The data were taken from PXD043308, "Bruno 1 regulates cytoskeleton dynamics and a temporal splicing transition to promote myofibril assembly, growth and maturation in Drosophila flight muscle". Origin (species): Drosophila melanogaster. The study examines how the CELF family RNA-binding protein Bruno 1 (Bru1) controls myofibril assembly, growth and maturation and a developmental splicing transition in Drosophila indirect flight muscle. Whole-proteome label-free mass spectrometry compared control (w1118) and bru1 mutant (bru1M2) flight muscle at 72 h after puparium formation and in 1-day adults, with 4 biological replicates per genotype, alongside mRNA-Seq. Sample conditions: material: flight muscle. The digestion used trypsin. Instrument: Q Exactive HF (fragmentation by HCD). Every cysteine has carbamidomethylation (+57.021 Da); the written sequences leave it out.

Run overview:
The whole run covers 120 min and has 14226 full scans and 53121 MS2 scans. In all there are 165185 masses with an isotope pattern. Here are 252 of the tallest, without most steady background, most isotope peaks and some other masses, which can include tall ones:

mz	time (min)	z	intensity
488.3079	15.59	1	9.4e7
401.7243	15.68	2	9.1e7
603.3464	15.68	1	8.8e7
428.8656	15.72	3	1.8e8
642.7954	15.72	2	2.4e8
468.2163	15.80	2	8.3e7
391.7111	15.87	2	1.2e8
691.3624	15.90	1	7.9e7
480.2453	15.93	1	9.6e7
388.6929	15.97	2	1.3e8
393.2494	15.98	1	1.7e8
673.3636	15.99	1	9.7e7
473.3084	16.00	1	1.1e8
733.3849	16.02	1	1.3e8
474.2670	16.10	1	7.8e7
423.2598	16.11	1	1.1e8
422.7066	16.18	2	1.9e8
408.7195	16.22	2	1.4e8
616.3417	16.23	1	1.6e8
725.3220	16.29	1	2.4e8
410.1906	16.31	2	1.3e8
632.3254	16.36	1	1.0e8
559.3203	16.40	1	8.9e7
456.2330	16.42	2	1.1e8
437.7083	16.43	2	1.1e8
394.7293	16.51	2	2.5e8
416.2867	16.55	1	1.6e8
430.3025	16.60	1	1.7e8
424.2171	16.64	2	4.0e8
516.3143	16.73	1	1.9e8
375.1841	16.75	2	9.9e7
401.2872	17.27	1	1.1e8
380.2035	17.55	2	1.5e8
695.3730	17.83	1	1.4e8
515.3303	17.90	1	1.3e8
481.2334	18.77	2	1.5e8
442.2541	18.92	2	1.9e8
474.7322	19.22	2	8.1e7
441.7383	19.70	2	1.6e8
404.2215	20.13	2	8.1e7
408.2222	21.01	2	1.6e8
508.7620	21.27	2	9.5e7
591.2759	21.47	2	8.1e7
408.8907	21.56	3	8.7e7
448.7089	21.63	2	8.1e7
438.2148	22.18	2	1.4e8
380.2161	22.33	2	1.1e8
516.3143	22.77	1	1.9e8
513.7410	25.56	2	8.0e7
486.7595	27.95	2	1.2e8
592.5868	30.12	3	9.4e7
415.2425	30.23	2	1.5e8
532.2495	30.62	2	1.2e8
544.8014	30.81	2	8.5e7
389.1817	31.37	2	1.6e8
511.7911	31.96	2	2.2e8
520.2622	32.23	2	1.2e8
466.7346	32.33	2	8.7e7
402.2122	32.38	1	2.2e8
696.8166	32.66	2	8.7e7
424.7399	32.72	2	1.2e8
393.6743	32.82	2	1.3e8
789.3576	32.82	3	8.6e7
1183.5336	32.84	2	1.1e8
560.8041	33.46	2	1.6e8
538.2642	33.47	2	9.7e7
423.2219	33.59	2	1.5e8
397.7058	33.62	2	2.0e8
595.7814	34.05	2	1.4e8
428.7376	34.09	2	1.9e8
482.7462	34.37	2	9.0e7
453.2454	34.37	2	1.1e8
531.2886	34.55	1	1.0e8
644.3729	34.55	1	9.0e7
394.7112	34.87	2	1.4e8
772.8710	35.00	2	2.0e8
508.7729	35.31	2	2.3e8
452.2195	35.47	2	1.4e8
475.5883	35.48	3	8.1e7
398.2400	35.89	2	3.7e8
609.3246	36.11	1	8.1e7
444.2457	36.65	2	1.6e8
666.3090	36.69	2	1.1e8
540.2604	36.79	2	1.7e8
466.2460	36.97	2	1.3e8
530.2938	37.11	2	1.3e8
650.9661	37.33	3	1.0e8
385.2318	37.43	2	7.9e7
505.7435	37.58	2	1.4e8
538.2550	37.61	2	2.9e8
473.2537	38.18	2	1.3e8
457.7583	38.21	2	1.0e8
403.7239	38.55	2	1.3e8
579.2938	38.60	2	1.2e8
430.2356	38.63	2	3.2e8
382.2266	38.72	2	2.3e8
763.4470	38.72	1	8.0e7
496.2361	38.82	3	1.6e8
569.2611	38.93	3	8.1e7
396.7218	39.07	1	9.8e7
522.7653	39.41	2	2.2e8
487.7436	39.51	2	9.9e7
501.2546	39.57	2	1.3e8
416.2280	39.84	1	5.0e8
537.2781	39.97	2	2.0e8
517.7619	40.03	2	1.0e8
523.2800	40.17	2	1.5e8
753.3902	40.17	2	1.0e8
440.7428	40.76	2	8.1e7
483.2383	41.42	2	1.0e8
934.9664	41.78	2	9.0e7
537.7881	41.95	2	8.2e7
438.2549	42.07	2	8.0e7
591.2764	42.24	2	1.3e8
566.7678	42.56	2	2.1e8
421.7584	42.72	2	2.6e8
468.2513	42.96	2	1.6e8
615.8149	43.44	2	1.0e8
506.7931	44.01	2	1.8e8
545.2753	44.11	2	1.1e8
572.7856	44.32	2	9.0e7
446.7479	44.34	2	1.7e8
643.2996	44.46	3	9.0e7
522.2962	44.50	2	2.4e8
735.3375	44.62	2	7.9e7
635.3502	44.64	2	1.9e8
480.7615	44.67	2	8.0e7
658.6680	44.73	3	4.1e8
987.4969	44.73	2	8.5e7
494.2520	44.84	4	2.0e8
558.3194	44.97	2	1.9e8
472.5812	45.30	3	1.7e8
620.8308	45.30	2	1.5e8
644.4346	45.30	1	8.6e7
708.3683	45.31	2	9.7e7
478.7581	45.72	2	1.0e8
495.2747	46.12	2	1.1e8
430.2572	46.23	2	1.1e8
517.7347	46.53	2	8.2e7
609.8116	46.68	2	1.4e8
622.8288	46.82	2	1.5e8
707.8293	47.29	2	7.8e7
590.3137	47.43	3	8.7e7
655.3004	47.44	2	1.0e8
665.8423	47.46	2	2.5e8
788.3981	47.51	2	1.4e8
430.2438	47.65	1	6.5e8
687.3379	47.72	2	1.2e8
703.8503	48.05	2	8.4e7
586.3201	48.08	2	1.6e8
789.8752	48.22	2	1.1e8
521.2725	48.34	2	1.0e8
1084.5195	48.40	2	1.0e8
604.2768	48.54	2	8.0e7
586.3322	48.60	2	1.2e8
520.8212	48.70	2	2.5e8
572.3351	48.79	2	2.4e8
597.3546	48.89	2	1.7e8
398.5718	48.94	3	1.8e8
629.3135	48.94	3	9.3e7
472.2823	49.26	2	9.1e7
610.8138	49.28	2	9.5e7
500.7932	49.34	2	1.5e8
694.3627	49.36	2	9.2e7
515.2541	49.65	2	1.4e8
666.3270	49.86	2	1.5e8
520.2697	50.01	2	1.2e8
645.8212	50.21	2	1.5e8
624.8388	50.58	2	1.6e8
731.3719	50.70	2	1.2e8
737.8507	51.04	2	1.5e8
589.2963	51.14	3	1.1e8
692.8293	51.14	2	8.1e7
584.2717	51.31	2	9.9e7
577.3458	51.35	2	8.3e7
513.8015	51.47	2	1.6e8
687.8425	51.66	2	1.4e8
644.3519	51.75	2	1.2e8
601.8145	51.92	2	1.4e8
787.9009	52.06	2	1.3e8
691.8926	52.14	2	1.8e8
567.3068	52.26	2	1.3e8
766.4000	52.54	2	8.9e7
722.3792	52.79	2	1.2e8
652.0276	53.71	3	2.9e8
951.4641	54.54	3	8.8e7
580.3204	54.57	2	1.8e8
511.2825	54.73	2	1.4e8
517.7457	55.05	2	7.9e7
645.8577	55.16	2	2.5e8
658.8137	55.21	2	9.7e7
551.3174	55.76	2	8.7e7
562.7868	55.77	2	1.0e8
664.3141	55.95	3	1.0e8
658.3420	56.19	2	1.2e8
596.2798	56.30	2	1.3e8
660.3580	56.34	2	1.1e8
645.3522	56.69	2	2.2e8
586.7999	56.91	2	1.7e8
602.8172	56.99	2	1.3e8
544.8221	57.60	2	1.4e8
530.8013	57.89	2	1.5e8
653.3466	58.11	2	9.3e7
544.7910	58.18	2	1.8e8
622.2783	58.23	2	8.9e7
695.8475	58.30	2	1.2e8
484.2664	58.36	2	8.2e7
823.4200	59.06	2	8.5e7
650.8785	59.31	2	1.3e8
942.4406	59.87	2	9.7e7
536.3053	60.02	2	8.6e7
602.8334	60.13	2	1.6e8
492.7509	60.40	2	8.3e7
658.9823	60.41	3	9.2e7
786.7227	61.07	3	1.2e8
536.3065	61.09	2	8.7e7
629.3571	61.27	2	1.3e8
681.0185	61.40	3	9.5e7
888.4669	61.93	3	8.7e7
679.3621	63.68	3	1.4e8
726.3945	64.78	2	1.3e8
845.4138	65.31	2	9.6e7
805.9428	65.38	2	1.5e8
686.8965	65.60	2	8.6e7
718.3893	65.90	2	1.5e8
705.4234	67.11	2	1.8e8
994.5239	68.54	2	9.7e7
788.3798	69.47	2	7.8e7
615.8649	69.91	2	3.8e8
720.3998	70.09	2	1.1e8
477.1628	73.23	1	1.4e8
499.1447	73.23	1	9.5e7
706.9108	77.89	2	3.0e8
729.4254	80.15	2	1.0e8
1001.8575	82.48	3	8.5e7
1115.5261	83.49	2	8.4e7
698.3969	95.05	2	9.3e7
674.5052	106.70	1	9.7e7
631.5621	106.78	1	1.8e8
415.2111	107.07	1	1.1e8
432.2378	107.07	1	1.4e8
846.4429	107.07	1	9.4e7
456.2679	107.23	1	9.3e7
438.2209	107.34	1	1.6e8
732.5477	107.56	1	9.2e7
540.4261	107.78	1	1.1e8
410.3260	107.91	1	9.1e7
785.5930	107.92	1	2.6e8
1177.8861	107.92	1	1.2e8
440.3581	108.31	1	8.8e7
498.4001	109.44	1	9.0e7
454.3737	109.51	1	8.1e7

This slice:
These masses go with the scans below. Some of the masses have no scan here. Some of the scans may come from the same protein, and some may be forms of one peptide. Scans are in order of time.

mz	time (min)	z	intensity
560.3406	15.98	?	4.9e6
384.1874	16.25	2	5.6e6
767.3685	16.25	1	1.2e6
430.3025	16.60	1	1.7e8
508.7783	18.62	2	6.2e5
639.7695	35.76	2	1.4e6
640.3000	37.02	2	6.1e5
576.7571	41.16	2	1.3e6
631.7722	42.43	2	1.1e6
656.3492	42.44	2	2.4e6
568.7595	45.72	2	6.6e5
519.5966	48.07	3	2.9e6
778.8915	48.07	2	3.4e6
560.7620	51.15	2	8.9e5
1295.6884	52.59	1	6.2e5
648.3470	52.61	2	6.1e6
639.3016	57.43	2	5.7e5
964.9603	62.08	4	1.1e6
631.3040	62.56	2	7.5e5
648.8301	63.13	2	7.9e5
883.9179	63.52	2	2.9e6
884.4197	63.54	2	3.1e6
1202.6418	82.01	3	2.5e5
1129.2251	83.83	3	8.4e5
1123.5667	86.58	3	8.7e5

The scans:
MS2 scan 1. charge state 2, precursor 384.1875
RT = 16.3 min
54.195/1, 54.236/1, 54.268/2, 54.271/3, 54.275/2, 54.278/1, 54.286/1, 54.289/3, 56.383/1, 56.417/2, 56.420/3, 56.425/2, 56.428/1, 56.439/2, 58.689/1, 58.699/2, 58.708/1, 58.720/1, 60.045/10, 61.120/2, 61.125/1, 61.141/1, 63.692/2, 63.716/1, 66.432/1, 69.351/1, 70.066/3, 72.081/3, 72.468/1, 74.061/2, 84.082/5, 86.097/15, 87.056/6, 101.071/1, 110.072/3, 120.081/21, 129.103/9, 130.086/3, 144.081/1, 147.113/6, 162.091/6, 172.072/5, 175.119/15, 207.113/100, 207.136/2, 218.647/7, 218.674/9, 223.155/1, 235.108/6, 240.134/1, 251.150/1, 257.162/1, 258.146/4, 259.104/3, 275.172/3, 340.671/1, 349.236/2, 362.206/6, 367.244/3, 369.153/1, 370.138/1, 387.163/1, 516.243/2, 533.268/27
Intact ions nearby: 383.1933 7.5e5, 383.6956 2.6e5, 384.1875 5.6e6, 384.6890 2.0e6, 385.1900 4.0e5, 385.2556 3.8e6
Interpreted peaks: y1 +K = 147.113, y2 +Q = 275.172, y3 +S = 362.206, y5 +GN = 533.268, y6^2 +F = 340.671, b2 +SF = 235.108, y1-H2O = 129.103, y1-NH3 = 130.086, y2-H2O = 257.162, y2-NH3 = 258.146, y5-NH3 = 516.243, a1 = 60.045, a2 = 207.113, internal-GN = 172.072, internal-GNS = 259.104, internal-GNSQ = 387.163, imm K-NH3 = 84.082, imm N = 87.056, imm Q = 101.071, imm F = 120.081
Proposed peptide: SFGNSQK
Chance of being right: 98%

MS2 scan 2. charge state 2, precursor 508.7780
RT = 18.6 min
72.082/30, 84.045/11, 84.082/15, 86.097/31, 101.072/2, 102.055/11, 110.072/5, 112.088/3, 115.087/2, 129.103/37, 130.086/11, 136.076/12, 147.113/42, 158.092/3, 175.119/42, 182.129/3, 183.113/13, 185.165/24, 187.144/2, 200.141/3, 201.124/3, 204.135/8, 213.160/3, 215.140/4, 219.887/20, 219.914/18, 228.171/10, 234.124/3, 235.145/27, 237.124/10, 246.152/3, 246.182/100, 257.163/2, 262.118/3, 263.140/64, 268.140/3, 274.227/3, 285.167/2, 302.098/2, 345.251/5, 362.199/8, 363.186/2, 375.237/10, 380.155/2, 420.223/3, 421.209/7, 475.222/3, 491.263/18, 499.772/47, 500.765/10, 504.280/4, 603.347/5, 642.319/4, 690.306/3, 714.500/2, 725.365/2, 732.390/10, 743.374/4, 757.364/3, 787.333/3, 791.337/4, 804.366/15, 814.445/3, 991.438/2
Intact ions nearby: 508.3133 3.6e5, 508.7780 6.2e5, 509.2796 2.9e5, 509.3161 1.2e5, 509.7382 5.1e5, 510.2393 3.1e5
Interpreted peaks: y1 +R = 175.119, y3 +TV = 375.237, y4 +E = 504.280, y5 +V = 603.347, y6 +E = 732.390, b2 +QR = 285.167, b5 +EVE = 642.319, b6 +T = 743.374, y1-NH3 = 158.092, y2-NH3 = 257.163, b2-NH3 = 268.140, b6-H2O = 725.365, b6-H2O^2 = 363.186, a1 = 101.072, precursor-H2O^2 = 499.772, imm V = 72.082, imm E-H2O = 84.045, imm E = 102.055, imm R-NH3 = 112.088
Proposed peptide: QREVETVR
Chance of being right: 99%

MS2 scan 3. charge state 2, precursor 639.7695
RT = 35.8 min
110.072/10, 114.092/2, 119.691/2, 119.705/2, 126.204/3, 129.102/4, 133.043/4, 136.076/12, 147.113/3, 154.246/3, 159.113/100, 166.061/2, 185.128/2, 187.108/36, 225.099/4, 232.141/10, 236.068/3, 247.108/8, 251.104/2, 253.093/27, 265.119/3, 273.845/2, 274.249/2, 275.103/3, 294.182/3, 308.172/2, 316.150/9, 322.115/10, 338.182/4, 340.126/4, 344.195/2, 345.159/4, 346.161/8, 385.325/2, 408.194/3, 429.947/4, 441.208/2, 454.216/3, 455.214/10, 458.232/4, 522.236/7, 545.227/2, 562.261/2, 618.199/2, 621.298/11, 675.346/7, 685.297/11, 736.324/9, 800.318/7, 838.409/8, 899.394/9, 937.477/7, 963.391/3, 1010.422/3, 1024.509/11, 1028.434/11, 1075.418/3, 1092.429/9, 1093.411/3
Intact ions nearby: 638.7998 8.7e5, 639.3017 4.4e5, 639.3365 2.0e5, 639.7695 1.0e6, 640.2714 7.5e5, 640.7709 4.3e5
Interpreted peaks: y1 +K = 147.113, y3 +NM[Oxidation] = 408.194, y4 +N = 522.236, y5 +Y = 685.297, y6 +D = 800.318, y7 +Y = 963.391, y8 +E = 1092.429, b2 +SV = 187.108, b3 +E = 316.150, y1-H2O = 129.102, y3-CH4SO = 344.195, y5-CH4SO = 621.298, y6-CH4SO = 736.324, y7-CH4SO = 899.394, y8-CH4SO = 1028.434, a2 = 159.113, imm Y = 136.076
Proposed peptide: SVEYDYNNM[Oxidation]K
Chance of being right: 99%
Probable second peptide in the scan: DHSVYLTNDGR/2 at m/z 638.80, with y2 = 232.141, b2 = 253.093, b3 = 340.126, y5 = 562.261, y6 = 675.346, y7 = 838.409, y8 = 937.477, y9 = 1024.509

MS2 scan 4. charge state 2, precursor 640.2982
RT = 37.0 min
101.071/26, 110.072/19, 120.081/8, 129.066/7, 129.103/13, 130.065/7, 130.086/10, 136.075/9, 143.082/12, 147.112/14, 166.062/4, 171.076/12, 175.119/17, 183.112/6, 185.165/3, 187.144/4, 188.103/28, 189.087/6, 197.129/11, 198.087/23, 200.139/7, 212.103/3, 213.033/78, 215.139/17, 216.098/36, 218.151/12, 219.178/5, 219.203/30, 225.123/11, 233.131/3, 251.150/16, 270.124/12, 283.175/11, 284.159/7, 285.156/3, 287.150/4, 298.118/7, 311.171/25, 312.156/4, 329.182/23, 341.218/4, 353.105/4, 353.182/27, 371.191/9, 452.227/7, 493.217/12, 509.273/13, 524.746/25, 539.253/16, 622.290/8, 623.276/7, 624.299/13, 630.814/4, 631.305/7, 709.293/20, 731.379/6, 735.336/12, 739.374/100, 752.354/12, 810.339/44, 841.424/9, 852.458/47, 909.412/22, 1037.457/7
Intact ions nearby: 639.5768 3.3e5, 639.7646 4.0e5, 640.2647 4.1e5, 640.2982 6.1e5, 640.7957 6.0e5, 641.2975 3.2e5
Interpreted peaks: y1 +R = 175.119, y4 +SAC = 493.217, y6 +SE = 709.293, y7 +T = 810.339, y8 +V = 909.412, y9 +Q = 1037.457, b3 +ELQ = 371.191, b2-H2O = 225.123, b3-H2O = 353.182, a2 = 215.139, imm Q = 101.071
Proposed peptide: ELQVTSESACR
Chance of being right: 90%

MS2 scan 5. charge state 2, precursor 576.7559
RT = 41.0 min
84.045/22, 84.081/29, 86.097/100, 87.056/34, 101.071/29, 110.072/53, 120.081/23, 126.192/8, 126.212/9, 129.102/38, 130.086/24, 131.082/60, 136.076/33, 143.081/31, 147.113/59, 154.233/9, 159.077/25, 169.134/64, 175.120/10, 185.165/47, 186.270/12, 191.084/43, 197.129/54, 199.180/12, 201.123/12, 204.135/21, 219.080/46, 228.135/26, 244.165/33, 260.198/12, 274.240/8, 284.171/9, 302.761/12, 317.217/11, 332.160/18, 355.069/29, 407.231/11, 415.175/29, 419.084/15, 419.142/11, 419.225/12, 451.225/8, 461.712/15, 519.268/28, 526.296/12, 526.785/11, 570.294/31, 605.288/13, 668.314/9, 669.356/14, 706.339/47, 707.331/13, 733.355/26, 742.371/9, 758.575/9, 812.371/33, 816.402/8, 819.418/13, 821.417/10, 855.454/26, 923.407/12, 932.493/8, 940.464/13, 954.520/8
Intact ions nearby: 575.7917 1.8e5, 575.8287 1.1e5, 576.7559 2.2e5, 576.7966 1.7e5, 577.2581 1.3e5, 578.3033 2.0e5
Interpreted peaks: y1 +K = 147.113, y2 +I = 260.198, y3 +M[Oxidation] = 407.231, y4 +Y = 570.294, y5 +Y = 733.355, b2 +SA = 159.077, y1-H2O = 129.102, y1-NH3 = 130.086, y5-CH4SO = 669.356, a2 = 131.082, imm K-NH3 = 84.081, imm L/I = 86.097, imm N = 87.056, imm Y = 136.076
Proposed peptide: SANM[Oxidation]YYM[Oxidation]IK
Chance of being right: 99%

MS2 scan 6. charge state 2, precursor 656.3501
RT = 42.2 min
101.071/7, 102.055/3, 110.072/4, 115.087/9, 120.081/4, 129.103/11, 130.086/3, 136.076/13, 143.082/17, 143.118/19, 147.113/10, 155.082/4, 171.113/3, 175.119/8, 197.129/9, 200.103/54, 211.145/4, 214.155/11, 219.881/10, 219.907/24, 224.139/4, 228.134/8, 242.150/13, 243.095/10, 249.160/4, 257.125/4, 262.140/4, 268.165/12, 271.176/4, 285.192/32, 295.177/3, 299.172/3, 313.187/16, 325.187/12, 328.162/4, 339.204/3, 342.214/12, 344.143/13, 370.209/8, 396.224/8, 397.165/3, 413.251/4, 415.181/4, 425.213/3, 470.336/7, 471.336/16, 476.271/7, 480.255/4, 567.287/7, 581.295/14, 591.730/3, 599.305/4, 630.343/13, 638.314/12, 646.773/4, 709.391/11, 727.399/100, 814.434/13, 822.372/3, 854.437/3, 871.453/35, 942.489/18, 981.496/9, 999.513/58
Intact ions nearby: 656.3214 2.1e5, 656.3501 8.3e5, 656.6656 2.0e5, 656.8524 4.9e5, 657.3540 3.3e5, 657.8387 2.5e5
Interpreted peaks: y1 +K = 147.113, y2 +D = 262.140, y4 +TL = 476.271, y6 +PG = 630.343, y7 +P = 727.399, y8 +S = 814.434, y9 +G = 871.453, y10 +A = 942.489, y11 +G = 999.513, b2 +AA = 143.082, b3 +G = 200.103, b4 +L = 313.187, b5 +G = 370.209, y1-H2O = 129.103, y1-NH3 = 130.086, y7-H2O = 709.391, y11-H2O = 981.496, b4-H2O = 295.177, b7-H2O = 480.255, b8-H2O = 567.287, a2 = 115.087, a4 = 285.192, a5 = 342.214, internal-GL-CO = 143.118, internal-PG = 155.082, internal-GL = 171.113, internal-GLG = 228.134, internal-AGL = 242.150, internal-AGLG = 299.172, internal-PPGTLD = 581.295
Proposed peptide: AAGLGAGSPPGTLDK
Chance of being right: 99%

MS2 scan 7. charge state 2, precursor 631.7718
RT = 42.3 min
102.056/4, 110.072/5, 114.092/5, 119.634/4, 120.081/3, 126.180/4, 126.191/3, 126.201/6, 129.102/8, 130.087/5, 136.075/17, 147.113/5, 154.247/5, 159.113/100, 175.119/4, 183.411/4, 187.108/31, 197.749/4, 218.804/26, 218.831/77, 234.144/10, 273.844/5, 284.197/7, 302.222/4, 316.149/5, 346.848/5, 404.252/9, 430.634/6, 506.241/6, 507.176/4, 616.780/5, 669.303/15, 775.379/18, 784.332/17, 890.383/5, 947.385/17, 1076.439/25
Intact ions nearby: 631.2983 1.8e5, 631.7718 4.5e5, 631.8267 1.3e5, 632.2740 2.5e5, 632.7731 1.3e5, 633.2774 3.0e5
Relative to scan 3, this peptide measures about 16.00 Da lighter. Shared peaks include scan 3's b2, b3 and y1. Moved by the same mass: that scan's y4 to 506.241, y5 to 669.303, y6 to 784.332, y7 to 947.385, y8 to 1076.439.
Interpreted peaks: y1 +K = 147.113, y4 +NNM = 506.241, y5 +Y = 669.303, y6 +D = 784.332, y7 +Y = 947.385, y8 +E = 1076.439, b2 +SV = 187.108, b3 +E = 316.149, y1-H2O = 129.102, y1-NH3 = 130.087, a2 = 159.113, imm E = 102.056, imm Y = 136.075
Proposed peptide: SVEYDYNNMK
Chance of being right: 99%

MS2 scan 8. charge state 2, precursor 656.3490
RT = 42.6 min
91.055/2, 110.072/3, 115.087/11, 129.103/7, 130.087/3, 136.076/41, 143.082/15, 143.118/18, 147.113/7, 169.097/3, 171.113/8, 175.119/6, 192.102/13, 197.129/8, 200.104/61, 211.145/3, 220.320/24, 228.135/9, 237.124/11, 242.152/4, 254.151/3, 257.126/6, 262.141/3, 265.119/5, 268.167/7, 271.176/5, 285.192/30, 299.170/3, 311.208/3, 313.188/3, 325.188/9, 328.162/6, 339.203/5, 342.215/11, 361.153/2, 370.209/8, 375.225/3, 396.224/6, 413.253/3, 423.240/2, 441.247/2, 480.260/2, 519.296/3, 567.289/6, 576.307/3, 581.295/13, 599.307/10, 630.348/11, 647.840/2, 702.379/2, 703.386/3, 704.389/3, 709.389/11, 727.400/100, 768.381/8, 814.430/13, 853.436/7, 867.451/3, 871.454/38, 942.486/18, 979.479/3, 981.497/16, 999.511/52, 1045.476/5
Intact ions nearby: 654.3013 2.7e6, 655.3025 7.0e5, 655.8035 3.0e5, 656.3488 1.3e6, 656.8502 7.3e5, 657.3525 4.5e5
The same precursor as scan 6 and at about the same time. Shared peaks include scan 6's y1, y2, y6, y7, y8, y9, y10 and y11.
Interpreted peaks: y1 +K = 147.113, y2 +D = 262.141, y3 +L = 375.225, y6 +PGT = 630.348, y7 +P = 727.400, y8 +S = 814.430, y9 +G = 871.454, y10 +A = 942.486, y11 +G = 999.511, b2 +AA = 143.082, b3 +G = 200.104, b4 +L = 313.188, b5 +G = 370.209, b6 +A = 441.247, y1-H2O = 129.103, y1-NH3 = 130.087, y7-H2O = 709.389, y9-H2O = 853.436, y11-H2O = 981.497, y13-H2O^2 = 576.307, b6-H2O = 423.240, b7-H2O = 480.260, b8-H2O = 567.289, a2 = 115.087, a4 = 285.192, a5 = 342.215, a6 = 413.253, precursor-NH3^2 = 647.840, internal-GL-CO = 143.118, internal-GL = 171.113, internal-GLG = 228.135, internal-AGL = 242.152, internal-AGLG = 299.170, internal-PPGTLD = 581.295
Proposed peptide: AAGLGAGSPPGTLDK
Chance of being right: 99%

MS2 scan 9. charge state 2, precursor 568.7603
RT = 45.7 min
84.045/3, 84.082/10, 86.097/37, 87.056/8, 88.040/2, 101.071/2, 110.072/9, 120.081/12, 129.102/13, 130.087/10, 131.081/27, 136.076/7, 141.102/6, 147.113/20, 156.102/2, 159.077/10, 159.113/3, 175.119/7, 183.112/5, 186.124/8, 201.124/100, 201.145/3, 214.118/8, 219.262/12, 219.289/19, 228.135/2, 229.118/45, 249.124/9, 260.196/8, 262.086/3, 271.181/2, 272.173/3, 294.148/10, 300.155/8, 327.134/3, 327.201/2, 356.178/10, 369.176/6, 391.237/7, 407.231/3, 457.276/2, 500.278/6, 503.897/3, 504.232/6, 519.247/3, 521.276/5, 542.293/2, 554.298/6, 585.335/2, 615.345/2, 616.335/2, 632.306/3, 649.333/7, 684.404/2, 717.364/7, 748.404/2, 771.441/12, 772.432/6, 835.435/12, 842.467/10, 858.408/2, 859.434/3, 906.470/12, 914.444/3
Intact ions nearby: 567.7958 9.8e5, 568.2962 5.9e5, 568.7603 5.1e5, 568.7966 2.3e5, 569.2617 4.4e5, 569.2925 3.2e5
Relative to scan 5, the neutral mass is about 15.99 Da lighter. Recurring here: that scan's b2, y1 and y2. Shifted by that mass: scan 5's y3 to 391.237, y4 to 554.298, y5 to 717.364.
Interpreted peaks: y1 +K = 147.113, y2 +I = 260.196, y3 +M = 391.237, y4 +Y = 554.298, y5 +Y = 717.364, b2 +SA = 159.077, y1-H2O = 129.102, y1-NH3 = 130.087, y7-CH4SO = 914.444, a2 = 131.081, imm K-NH3 = 84.082, imm L/I = 86.097, imm N = 87.056, imm Y = 136.076
Proposed peptide: SANM[Oxidation]YYMIK
Chance of being right: 99%
Probable second peptide in the scan: DLASVQNLM[Oxidation]K/2 at m/z 567.80, with b2 = 229.118, y2 = 294.148, b3 = 300.155, y3 = 407.231, y4 = 521.276, y5 = 649.333, y6 = 748.404, y7 = 835.435, y8 = 906.470

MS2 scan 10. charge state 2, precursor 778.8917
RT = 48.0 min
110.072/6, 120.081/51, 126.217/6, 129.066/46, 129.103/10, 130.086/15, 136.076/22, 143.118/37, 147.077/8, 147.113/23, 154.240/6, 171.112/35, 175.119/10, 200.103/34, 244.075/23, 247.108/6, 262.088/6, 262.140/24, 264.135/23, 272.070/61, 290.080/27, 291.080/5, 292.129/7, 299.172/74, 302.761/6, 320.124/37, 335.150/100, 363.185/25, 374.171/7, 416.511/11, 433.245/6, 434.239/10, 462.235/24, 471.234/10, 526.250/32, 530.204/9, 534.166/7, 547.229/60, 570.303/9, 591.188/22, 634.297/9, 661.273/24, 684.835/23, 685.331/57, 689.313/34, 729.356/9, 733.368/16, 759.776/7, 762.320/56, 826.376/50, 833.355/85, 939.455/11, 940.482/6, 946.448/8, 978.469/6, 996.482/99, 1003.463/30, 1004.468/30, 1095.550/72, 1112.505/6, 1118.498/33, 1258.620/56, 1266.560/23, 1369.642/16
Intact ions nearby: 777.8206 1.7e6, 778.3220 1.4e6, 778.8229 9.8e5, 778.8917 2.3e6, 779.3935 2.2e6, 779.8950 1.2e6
Interpreted peaks: y1 +K = 147.113, y2 +D = 262.140, y3 +T = 363.185, y4 +Y = 526.250, y5 +Y = 689.313, y6 +H = 826.376, y7 +L = 939.455, y8 +G = 996.482, y9 +V = 1095.550, y10 +Y = 1258.620, y12^2 +AQ = 729.356, b2 +VA = 171.112, b3 +Q = 299.172, b4 +Y = 462.235, y1-H2O = 129.103, y1-NH3 = 130.086, y8-H2O = 978.469, y11-NH3 = 1369.642, y11-H2O^2 = 684.835, y11-NH3^2 = 685.331, a2 = 143.118, a4 = 434.239, internal-AQ = 200.103, internal-QY-CO = 264.135, internal-QY = 292.129, internal-YVGL = 433.245, internal-GLHY = 471.234, imm H = 110.072, imm Y = 136.076
Proposed peptide: VAQYVGLHYYTDK
Chance of being right: 99%
Probable second peptide in the scan: ECFDGLATNPDCR/2 at m/z 777.82, with y1 = 175.119, b2 = 290.080, y2 = 335.150, y4 = 547.229, y5 = 661.273, y6 = 762.320, y7 = 833.355, y8 = 946.448, y9 = 1003.463

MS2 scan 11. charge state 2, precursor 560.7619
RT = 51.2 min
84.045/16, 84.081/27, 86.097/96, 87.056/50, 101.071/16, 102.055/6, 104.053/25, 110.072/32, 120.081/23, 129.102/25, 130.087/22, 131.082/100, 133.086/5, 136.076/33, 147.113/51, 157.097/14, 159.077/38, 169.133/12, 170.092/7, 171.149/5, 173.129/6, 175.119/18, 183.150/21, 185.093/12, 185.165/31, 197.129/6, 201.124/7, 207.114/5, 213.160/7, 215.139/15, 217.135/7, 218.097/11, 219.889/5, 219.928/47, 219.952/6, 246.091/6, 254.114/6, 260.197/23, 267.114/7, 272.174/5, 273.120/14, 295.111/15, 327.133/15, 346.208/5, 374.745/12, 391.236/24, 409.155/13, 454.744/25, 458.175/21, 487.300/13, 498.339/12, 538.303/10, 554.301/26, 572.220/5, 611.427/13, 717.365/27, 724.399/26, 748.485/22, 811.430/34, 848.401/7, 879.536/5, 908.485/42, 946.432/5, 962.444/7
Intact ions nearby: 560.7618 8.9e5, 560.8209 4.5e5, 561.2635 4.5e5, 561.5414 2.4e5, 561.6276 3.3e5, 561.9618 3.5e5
Relative to scan 9, the neutral mass is about 16.00 Da lighter. The peaks in common include scan 9's b2, y1, y2, y3, y4 and y5.
Interpreted peaks: y1 +K = 147.113, y2 +I = 260.197, y3 +M = 391.236, y4 +Y = 554.301, y5 +Y = 717.365, y6 +M = 848.401, y7 +N = 962.444, b2 +SA = 159.077, b3 +N = 273.120, y1-H2O = 129.102, y1-NH3 = 130.087, a2 = 131.082, internal-NMY = 409.155, internal-MYY = 458.175, internal-NMYY = 572.220, imm K-NH3 = 84.081, imm L/I = 86.097, imm N = 87.056, imm M = 104.053, imm Y = 136.076
Proposed peptide: SANMYYMIK
Chance of being right: 99%

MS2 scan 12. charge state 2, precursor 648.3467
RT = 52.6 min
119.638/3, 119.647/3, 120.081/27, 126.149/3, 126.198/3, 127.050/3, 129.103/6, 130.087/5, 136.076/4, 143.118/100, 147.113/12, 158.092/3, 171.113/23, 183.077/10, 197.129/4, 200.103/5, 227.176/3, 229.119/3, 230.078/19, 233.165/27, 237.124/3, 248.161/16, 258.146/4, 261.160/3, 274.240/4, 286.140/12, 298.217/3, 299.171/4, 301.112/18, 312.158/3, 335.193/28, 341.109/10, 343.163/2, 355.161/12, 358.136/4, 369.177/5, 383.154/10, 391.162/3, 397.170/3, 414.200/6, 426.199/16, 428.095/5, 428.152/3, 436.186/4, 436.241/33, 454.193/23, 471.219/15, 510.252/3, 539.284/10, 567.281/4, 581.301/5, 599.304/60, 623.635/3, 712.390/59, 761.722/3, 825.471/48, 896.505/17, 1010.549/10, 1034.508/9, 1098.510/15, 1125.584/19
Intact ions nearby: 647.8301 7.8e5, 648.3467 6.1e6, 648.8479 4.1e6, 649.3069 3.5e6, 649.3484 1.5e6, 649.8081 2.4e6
Interpreted peaks: y1 +K = 147.113, y2 +T = 248.161, y3 +S = 335.193, y4 +T = 436.241, y5 +Y = 599.304, y6 +I = 712.390, y7 +L = 825.471, y8 +A = 896.505, y9 +N = 1010.549, y10 +D = 1125.584, b2 +GL = 171.113, b3 +D = 286.140, b5 +NA = 471.219, y1-H2O = 129.103, y1-NH3 = 130.087, b4-NH3 = 383.154, b5-NH3 = 454.193, b6-NH3 = 567.281, a2 = 143.118, a3 = 258.146, internal-LI = 227.176, internal-LD = 229.119, internal-DN = 230.078, internal-NAL = 299.171, internal-DNA = 301.112, internal-LDN = 343.163, internal-LDNA = 414.200, imm Y = 136.076
Proposed peptide: GLDNALIYTSTK
Chance of being right: 99%

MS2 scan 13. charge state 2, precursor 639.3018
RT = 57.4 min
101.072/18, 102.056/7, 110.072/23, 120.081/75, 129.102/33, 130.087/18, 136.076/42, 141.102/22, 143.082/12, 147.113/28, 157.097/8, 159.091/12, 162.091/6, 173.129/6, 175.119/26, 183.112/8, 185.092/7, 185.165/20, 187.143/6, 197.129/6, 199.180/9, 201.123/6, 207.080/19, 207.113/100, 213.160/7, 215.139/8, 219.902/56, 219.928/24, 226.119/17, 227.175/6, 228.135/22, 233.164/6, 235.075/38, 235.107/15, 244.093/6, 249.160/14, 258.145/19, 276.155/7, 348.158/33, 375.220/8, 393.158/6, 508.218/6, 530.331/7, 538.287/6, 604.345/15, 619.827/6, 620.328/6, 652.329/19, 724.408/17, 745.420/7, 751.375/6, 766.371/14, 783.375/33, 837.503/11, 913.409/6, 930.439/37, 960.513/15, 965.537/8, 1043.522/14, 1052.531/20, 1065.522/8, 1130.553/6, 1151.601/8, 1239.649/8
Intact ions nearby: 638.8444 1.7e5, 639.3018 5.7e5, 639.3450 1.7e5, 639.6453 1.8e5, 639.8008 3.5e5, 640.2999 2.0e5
Interpreted peaks: y1 +K = 147.113, y2 +E = 276.155, y3 +V = 375.220, y4 +Y = 538.287, y5 +N = 652.329, y6 +M = 783.375, y7 +F = 930.439, y8 +L = 1043.522, y9 +S = 1130.553, b2 +M[Oxidation]S = 235.075, b3 +L = 348.158, y1-H2O = 129.102, y1-NH3 = 130.087, y2-H2O = 258.145, y7-NH3 = 913.409, a2 = 207.080, internal-FMN = 393.158, internal-MNYV = 508.218, imm E = 102.056, imm F = 120.081, imm Y = 136.076
Proposed peptide: M[Oxidation]SLFMNYVEK
Chance of being right: 99%

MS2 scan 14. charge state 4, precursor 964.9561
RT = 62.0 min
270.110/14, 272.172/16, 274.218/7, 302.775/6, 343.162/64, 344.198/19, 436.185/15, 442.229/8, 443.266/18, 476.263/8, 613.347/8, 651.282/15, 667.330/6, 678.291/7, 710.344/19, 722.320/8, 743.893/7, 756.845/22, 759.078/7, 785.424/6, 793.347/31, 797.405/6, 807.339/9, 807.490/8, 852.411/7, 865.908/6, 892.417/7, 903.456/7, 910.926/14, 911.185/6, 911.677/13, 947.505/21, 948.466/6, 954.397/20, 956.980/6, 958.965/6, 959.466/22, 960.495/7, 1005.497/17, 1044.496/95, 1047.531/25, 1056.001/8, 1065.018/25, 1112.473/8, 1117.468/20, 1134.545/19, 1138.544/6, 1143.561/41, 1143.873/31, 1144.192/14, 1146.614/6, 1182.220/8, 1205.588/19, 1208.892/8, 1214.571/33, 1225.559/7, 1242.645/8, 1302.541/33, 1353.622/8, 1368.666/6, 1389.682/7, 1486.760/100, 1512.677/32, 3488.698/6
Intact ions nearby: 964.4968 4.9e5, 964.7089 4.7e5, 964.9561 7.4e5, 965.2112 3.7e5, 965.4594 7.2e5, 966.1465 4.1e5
Interpreted peaks: y3 +CEK = 436.185, y5 +NQ = 678.291, y6 +E = 807.339, y7 +F = 954.397, y8 +Y = 1117.468, y10 +GQ = 1302.541, y12 +PI = 1512.677, y12^2 = 756.845, y29^3 = 1143.873, y30^3 +D = 1182.220, y31^3 +P = 1214.571, internal-PDG = 270.110, internal-GPST = 343.162
Proposed peptide: TLPDGPSTYLN[Deamidated]HERPLIDHGEPIGQYFENQCEK isolated at M+1
Chance of being right: 65%
Also possible: TLPDGPSTYLNHERPLIDHGEPIGQYFENQCEK isolated at M+2 (25%)
The 1 Da shift has two readings: isotope or deamidation.

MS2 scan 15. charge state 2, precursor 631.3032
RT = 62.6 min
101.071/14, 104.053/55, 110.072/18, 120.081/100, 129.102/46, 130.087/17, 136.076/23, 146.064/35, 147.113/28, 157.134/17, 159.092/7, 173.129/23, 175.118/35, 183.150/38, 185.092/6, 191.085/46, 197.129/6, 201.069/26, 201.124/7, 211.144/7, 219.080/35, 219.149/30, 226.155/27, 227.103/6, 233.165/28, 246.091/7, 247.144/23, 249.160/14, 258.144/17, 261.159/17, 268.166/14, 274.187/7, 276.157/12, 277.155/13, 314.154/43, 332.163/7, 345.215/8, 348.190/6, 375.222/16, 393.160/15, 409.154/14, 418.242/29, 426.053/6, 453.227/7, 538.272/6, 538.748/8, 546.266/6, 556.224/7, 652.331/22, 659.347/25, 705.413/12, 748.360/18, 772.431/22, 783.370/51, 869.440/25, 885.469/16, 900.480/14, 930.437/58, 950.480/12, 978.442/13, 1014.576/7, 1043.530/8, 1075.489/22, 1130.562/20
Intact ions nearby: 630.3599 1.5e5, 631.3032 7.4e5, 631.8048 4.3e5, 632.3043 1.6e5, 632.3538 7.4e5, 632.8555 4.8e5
Against scan 13, the neutral mass is about 16.00 Da lighter. The peaks in common include that scan's y1, y2, y3, y5, y6, y7, y8 and y9. Shifted by that mass: that scan's b2 to 219.080, b3 to 332.163.
Interpreted peaks: y1 +K = 147.113, y2 +E = 276.157, y3 +V = 375.222, y5 +NY = 652.331, y6 +M = 783.370, y7 +F = 930.437, y8 +L = 1043.530, y9 +S = 1130.562, b2 +MS = 219.080, b3 +L = 332.163, y1-H2O = 129.102, y1-NH3 = 130.087, y2-H2O = 258.144, b2-H2O = 201.069, b3-H2O = 314.154, a2 = 191.085, internal-SL-CO = 173.129, internal-SL = 201.124, internal-LF-CO = 233.165, internal-MN = 246.091, internal-LF = 261.159, internal-SLF = 348.190, internal-FMN = 393.160, internal-MNY = 409.154, internal-FMNY = 556.224, imm M = 104.053, imm F = 120.081, imm Y = 136.076
Proposed peptide: MSLFMNYVEK
Chance of being right: 99%

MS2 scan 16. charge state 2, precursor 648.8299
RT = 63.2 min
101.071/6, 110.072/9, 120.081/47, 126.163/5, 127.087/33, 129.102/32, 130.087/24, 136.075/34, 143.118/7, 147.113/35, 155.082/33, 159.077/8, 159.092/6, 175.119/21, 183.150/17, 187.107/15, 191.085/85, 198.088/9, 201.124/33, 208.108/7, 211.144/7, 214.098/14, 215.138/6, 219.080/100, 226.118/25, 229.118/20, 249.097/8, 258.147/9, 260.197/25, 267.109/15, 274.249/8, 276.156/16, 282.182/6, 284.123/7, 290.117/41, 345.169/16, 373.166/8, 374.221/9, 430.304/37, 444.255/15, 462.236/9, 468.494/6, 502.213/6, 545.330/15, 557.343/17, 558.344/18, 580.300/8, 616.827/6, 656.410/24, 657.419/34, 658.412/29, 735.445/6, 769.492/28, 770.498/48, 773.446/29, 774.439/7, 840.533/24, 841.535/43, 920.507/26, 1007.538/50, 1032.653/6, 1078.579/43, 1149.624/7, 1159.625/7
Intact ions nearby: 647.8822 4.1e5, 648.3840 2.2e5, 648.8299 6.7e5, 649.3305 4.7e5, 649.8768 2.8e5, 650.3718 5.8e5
Interpreted peaks: y1 +K = 147.113, y2 +I = 260.197, y4 +GI = 430.304, y5 +D = 545.330, y6 +L = 658.412, y7 +D = 773.446, y8 +F = 920.507, y9 +S = 1007.538, y10 +A = 1078.579, y11 +A = 1149.624, b2 +M[Oxidation]A = 219.080, b3 +A = 290.117, y1-H2O = 129.102, y1-NH3 = 130.087, b2-CH4SO = 155.082, b3-CH4SO = 226.118, a2 = 191.085, precursor-CH4SO^2 = 616.827, internal-AS = 159.077, internal-DL-CO = 201.124, internal-DL = 229.118, imm F = 120.081
Proposed peptide: M[Oxidation]AASFDLDGIIK
Chance of being right: 99%
Probable second peptide in the scan: GEGPIALVLAPTR/2 at m/z 647.38, with y1 = 175.119, y4 = 444.255, y5 = 557.343, y6 = 656.410, y7 = 769.492, y8 = 840.533

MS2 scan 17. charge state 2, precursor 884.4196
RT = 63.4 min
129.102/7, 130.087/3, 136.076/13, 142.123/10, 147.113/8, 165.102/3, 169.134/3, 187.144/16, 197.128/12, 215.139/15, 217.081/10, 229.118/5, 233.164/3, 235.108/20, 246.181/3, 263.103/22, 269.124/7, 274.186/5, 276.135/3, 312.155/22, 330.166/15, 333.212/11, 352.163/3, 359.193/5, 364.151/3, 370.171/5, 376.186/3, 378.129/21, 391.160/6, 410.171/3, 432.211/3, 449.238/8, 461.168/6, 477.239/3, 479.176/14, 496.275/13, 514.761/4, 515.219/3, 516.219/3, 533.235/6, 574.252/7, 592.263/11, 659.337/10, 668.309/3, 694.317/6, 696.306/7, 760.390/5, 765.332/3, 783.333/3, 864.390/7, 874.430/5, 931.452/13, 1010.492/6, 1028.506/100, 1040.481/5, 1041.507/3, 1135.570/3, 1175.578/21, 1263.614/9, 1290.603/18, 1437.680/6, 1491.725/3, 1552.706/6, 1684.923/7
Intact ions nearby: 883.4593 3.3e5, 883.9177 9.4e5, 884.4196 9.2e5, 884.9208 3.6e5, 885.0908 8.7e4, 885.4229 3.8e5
Interpreted peaks: y1 +K = 147.113, y2 +V = 246.181, y3 +S = 333.212, y4 +Y = 496.275, y5 +Y = 659.337, y6 +T = 760.390, y7 +N = 874.430, y8 +G = 931.452, y9 +P = 1028.506, y9^2 = 514.761, y10 +F = 1175.578, y11 +D = 1290.603, y12 +F = 1437.680, y13 +D = 1552.706, b2 +LT = 215.139, b3 +D = 330.166, b4 +F = 477.239, b5 +D = 592.263, y1-H2O = 129.102, y1-NH3 = 130.087, y9-H2O = 1010.492, b2-H2O = 197.128, b3-H2O = 312.155, b5-H2O = 574.252, a2 = 187.144, a4 = 449.238, internal-TD = 217.081, internal-DF-CO = 235.108, internal-DF = 263.103, internal-PGN = 269.124, internal-TDF = 364.151, internal-PGNT = 370.171, internal-DFD = 378.129, internal-FDF = 410.171, internal-TDFD = 479.176, internal-PGNTY = 533.235, imm Y = 136.076
Proposed peptide: LTDFDFPGNTYYSVK isolated at M+1
Chance of being right: 99%

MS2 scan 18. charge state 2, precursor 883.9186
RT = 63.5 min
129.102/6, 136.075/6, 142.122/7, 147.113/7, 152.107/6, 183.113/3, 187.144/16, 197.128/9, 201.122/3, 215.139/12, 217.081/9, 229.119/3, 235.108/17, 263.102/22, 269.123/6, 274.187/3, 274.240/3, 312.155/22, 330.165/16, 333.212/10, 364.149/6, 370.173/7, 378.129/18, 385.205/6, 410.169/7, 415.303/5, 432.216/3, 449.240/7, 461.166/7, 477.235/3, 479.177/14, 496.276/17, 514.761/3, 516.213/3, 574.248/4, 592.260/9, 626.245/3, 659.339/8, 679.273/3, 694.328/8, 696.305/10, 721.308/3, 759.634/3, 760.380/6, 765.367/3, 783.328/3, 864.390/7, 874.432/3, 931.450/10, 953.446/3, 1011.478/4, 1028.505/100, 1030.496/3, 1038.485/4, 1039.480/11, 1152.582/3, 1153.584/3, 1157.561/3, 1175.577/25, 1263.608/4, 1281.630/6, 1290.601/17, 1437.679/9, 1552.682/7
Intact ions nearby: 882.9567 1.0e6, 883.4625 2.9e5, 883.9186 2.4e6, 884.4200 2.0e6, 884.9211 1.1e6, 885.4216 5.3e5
Interpreted peaks: y1 +K = 147.113, y3 +SV = 333.212, y4 +Y = 496.276, y5 +Y = 659.339, y6 +T = 760.380, y7 +N = 874.432, y8 +G = 931.450, y9 +P = 1028.505, y9^2 = 514.761, y10 +F = 1175.577, y11 +D = 1290.601, y12 +F = 1437.679, y13 +D = 1552.682, b2 +LT = 215.139, b3 +D = 330.165, b4 +F = 477.235, b5 +D = 592.260, y1-H2O = 129.102, y9-NH3 = 1011.478, y10-H2O = 1157.561, b2-H2O = 197.128, b3-H2O = 312.155, b5-H2O = 574.248, a2 = 187.144, a4 = 449.240, internal-TD = 217.081, internal-DF-CO = 235.108, internal-DF = 263.102, internal-PGN = 269.123, internal-TDF = 364.149, internal-PGNT = 370.173, internal-DFD = 378.129, internal-FDF = 410.169, internal-TDFD = 479.177, imm Y = 136.075
Proposed peptide: LTDFDFPGNTYYSVK
Chance of being right: 99%

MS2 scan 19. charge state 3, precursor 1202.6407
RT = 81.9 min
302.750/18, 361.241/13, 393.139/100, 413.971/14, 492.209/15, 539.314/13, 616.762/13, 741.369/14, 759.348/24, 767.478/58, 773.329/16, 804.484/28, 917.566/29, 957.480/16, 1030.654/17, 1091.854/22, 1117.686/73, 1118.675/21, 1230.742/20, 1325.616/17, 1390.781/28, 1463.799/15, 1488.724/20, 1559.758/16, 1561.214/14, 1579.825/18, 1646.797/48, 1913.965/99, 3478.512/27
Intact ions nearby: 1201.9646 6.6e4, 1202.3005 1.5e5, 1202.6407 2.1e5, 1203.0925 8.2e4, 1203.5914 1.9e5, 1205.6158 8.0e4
Interpreted peaks: y3 +TLK = 361.241, y8 = 804.484, y9 +L = 917.566, y10 +L = 1030.654, y11 +S = 1117.686, y13 +CI = 1390.781, b7 = 767.478, b14 = 1463.799, y27-NH3^2 = 1488.724
Proposed peptide: SPITLVRPAEASLQDIDEDYCISLLTSGVVTLK isolated at M+2
Chance of being right: 85%

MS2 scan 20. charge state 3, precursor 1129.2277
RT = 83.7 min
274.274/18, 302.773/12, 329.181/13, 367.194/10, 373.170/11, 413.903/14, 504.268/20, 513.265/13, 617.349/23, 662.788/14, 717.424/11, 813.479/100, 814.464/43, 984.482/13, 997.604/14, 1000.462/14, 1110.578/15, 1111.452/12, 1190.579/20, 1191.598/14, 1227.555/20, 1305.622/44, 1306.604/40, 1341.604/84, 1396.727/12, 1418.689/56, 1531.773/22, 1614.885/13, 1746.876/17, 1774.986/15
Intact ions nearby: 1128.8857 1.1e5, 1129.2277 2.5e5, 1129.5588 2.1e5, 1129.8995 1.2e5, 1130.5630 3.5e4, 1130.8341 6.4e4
Interpreted peaks: y4 = 504.268, y5 +L = 617.349, y7 +PV = 813.479, y10 +DFD = 1190.579, y11 +D = 1305.622, y12 +I = 1418.689, y13 +I = 1531.773, y15 +SQ = 1746.876, b5 = 513.265, b11 = 1227.555, b12 +N = 1341.604, y3-H2O = 373.170, b12-NH3^2 = 662.788, internal-LSQ = 329.181
Proposed peptide: VIEGNHTTM[Oxidation]LDNPSLSQIIDDFDPVLLEDK isolated at M+1
Chance of being right: 90%

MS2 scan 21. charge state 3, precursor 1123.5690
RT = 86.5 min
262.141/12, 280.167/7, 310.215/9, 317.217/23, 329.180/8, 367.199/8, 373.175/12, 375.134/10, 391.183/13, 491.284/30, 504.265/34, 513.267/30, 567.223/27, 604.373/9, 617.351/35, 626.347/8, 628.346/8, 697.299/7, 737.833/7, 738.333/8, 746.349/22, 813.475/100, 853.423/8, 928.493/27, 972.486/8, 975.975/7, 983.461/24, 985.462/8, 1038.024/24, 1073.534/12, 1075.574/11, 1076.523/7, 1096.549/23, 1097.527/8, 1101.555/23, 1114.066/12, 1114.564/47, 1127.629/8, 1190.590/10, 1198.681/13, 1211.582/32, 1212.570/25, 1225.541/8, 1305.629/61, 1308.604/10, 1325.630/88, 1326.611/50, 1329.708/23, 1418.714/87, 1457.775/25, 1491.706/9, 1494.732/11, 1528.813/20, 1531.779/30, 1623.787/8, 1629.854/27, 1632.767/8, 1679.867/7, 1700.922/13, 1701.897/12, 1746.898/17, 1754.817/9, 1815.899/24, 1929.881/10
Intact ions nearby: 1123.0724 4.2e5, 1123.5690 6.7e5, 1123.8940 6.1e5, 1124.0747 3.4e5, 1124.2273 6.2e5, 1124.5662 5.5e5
Interpreted peaks: y2 +DK = 262.141, y3 +E = 391.183, y4 +L = 504.265, y5 +L = 617.351, y7 +PV = 813.475, y8 +D = 928.493, y9 +F = 1075.574, y10 +D = 1190.590, y11 +D = 1305.629, y12 +I = 1418.714, y13 +I = 1531.779, y15 +SQ = 1746.898, b5 = 513.267, b9 = 983.461, b10 +L = 1096.549, b11 +D = 1211.582, b12 +N = 1325.630, b18^2 = 975.975, y3-H2O = 373.175, b12-NH3 = 1308.604, b14-H2O = 1491.706, b14-H2O^2 = 746.349, b22-NH3^2 = 1212.570, internal-PVL = 310.215, internal-LSQ = 329.180
Proposed peptide: VIEGNHTTMLDNPSLSQIIDDFDPVLLEDK
Chance of being right: 90%

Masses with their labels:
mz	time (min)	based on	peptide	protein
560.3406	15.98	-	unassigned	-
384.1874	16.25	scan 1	SFGNSQK	tyn
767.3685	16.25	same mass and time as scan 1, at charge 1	SFGNSQK	tyn
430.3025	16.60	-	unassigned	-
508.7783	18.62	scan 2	QREVETVR	tyn
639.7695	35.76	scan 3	SVEYDYNNM[Oxidation]K	tyn
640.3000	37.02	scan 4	ELQVTSESACR	tyn
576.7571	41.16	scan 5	SANM[Oxidation]YYM[Oxidation]IK	tyn
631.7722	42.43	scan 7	SVEYDYNNMK	tyn
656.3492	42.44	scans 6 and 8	AAGLGAGSPPGTLDK	tyn
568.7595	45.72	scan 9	SANM[Oxidation]YYMIK	tyn
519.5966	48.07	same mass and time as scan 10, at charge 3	VAQYVGLHYYTDK	tyn
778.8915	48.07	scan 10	VAQYVGLHYYTDK	tyn
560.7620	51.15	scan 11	SANMYYMIK	tyn
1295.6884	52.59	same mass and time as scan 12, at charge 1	GLDNALIYTSTK	tyn
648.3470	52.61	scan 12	GLDNALIYTSTK	tyn
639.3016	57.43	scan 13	M[Oxidation]SLFMNYVEK	FASN3
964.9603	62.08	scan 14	TLPDGPSTYLN[Deamidated]HERPLIDHGEPIGQYFENQCEK isolated at M+1 (uncertain)	tyn
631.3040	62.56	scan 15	MSLFMNYVEK	FASN3
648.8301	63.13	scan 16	M[Oxidation]AASFDLDGIIK	FASN3
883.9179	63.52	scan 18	LTDFDFPGNTYYSVK	tyn
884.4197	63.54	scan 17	LTDFDFPGNTYYSVK isolated at M+1	tyn
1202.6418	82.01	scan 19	SPITLVRPAEASLQDIDEDYCISLLTSGVVTLK isolated at M+2	FASN3
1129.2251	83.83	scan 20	VIEGNHTTM[Oxidation]LDNPSLSQIIDDFDPVLLEDK isolated at M+1	FASN3
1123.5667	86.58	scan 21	VIEGNHTTMLDNPSLSQIIDDFDPVLLEDK	FASN3

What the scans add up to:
- Scans 1, 2, 3, 4, 5, 6, 7, 8, 9, 10, 11, 12, 14, 17 and 18: 10 peptides of RE15579p (tyn, Q8MS37). These scans cover residues 43-57, 112-120, 145-156, 173-182, 224-230, 238-261, 297-344 and 507-514 of its 715 residues.
- Scans 13, 15, 16, 19, 20 and 21: 4 peptides of Fatty acid synthase (FASN3, Q7PLB8). These scans cover residues 2272-2281, 2303-2314 and 2317-2379 of its 2394 residues.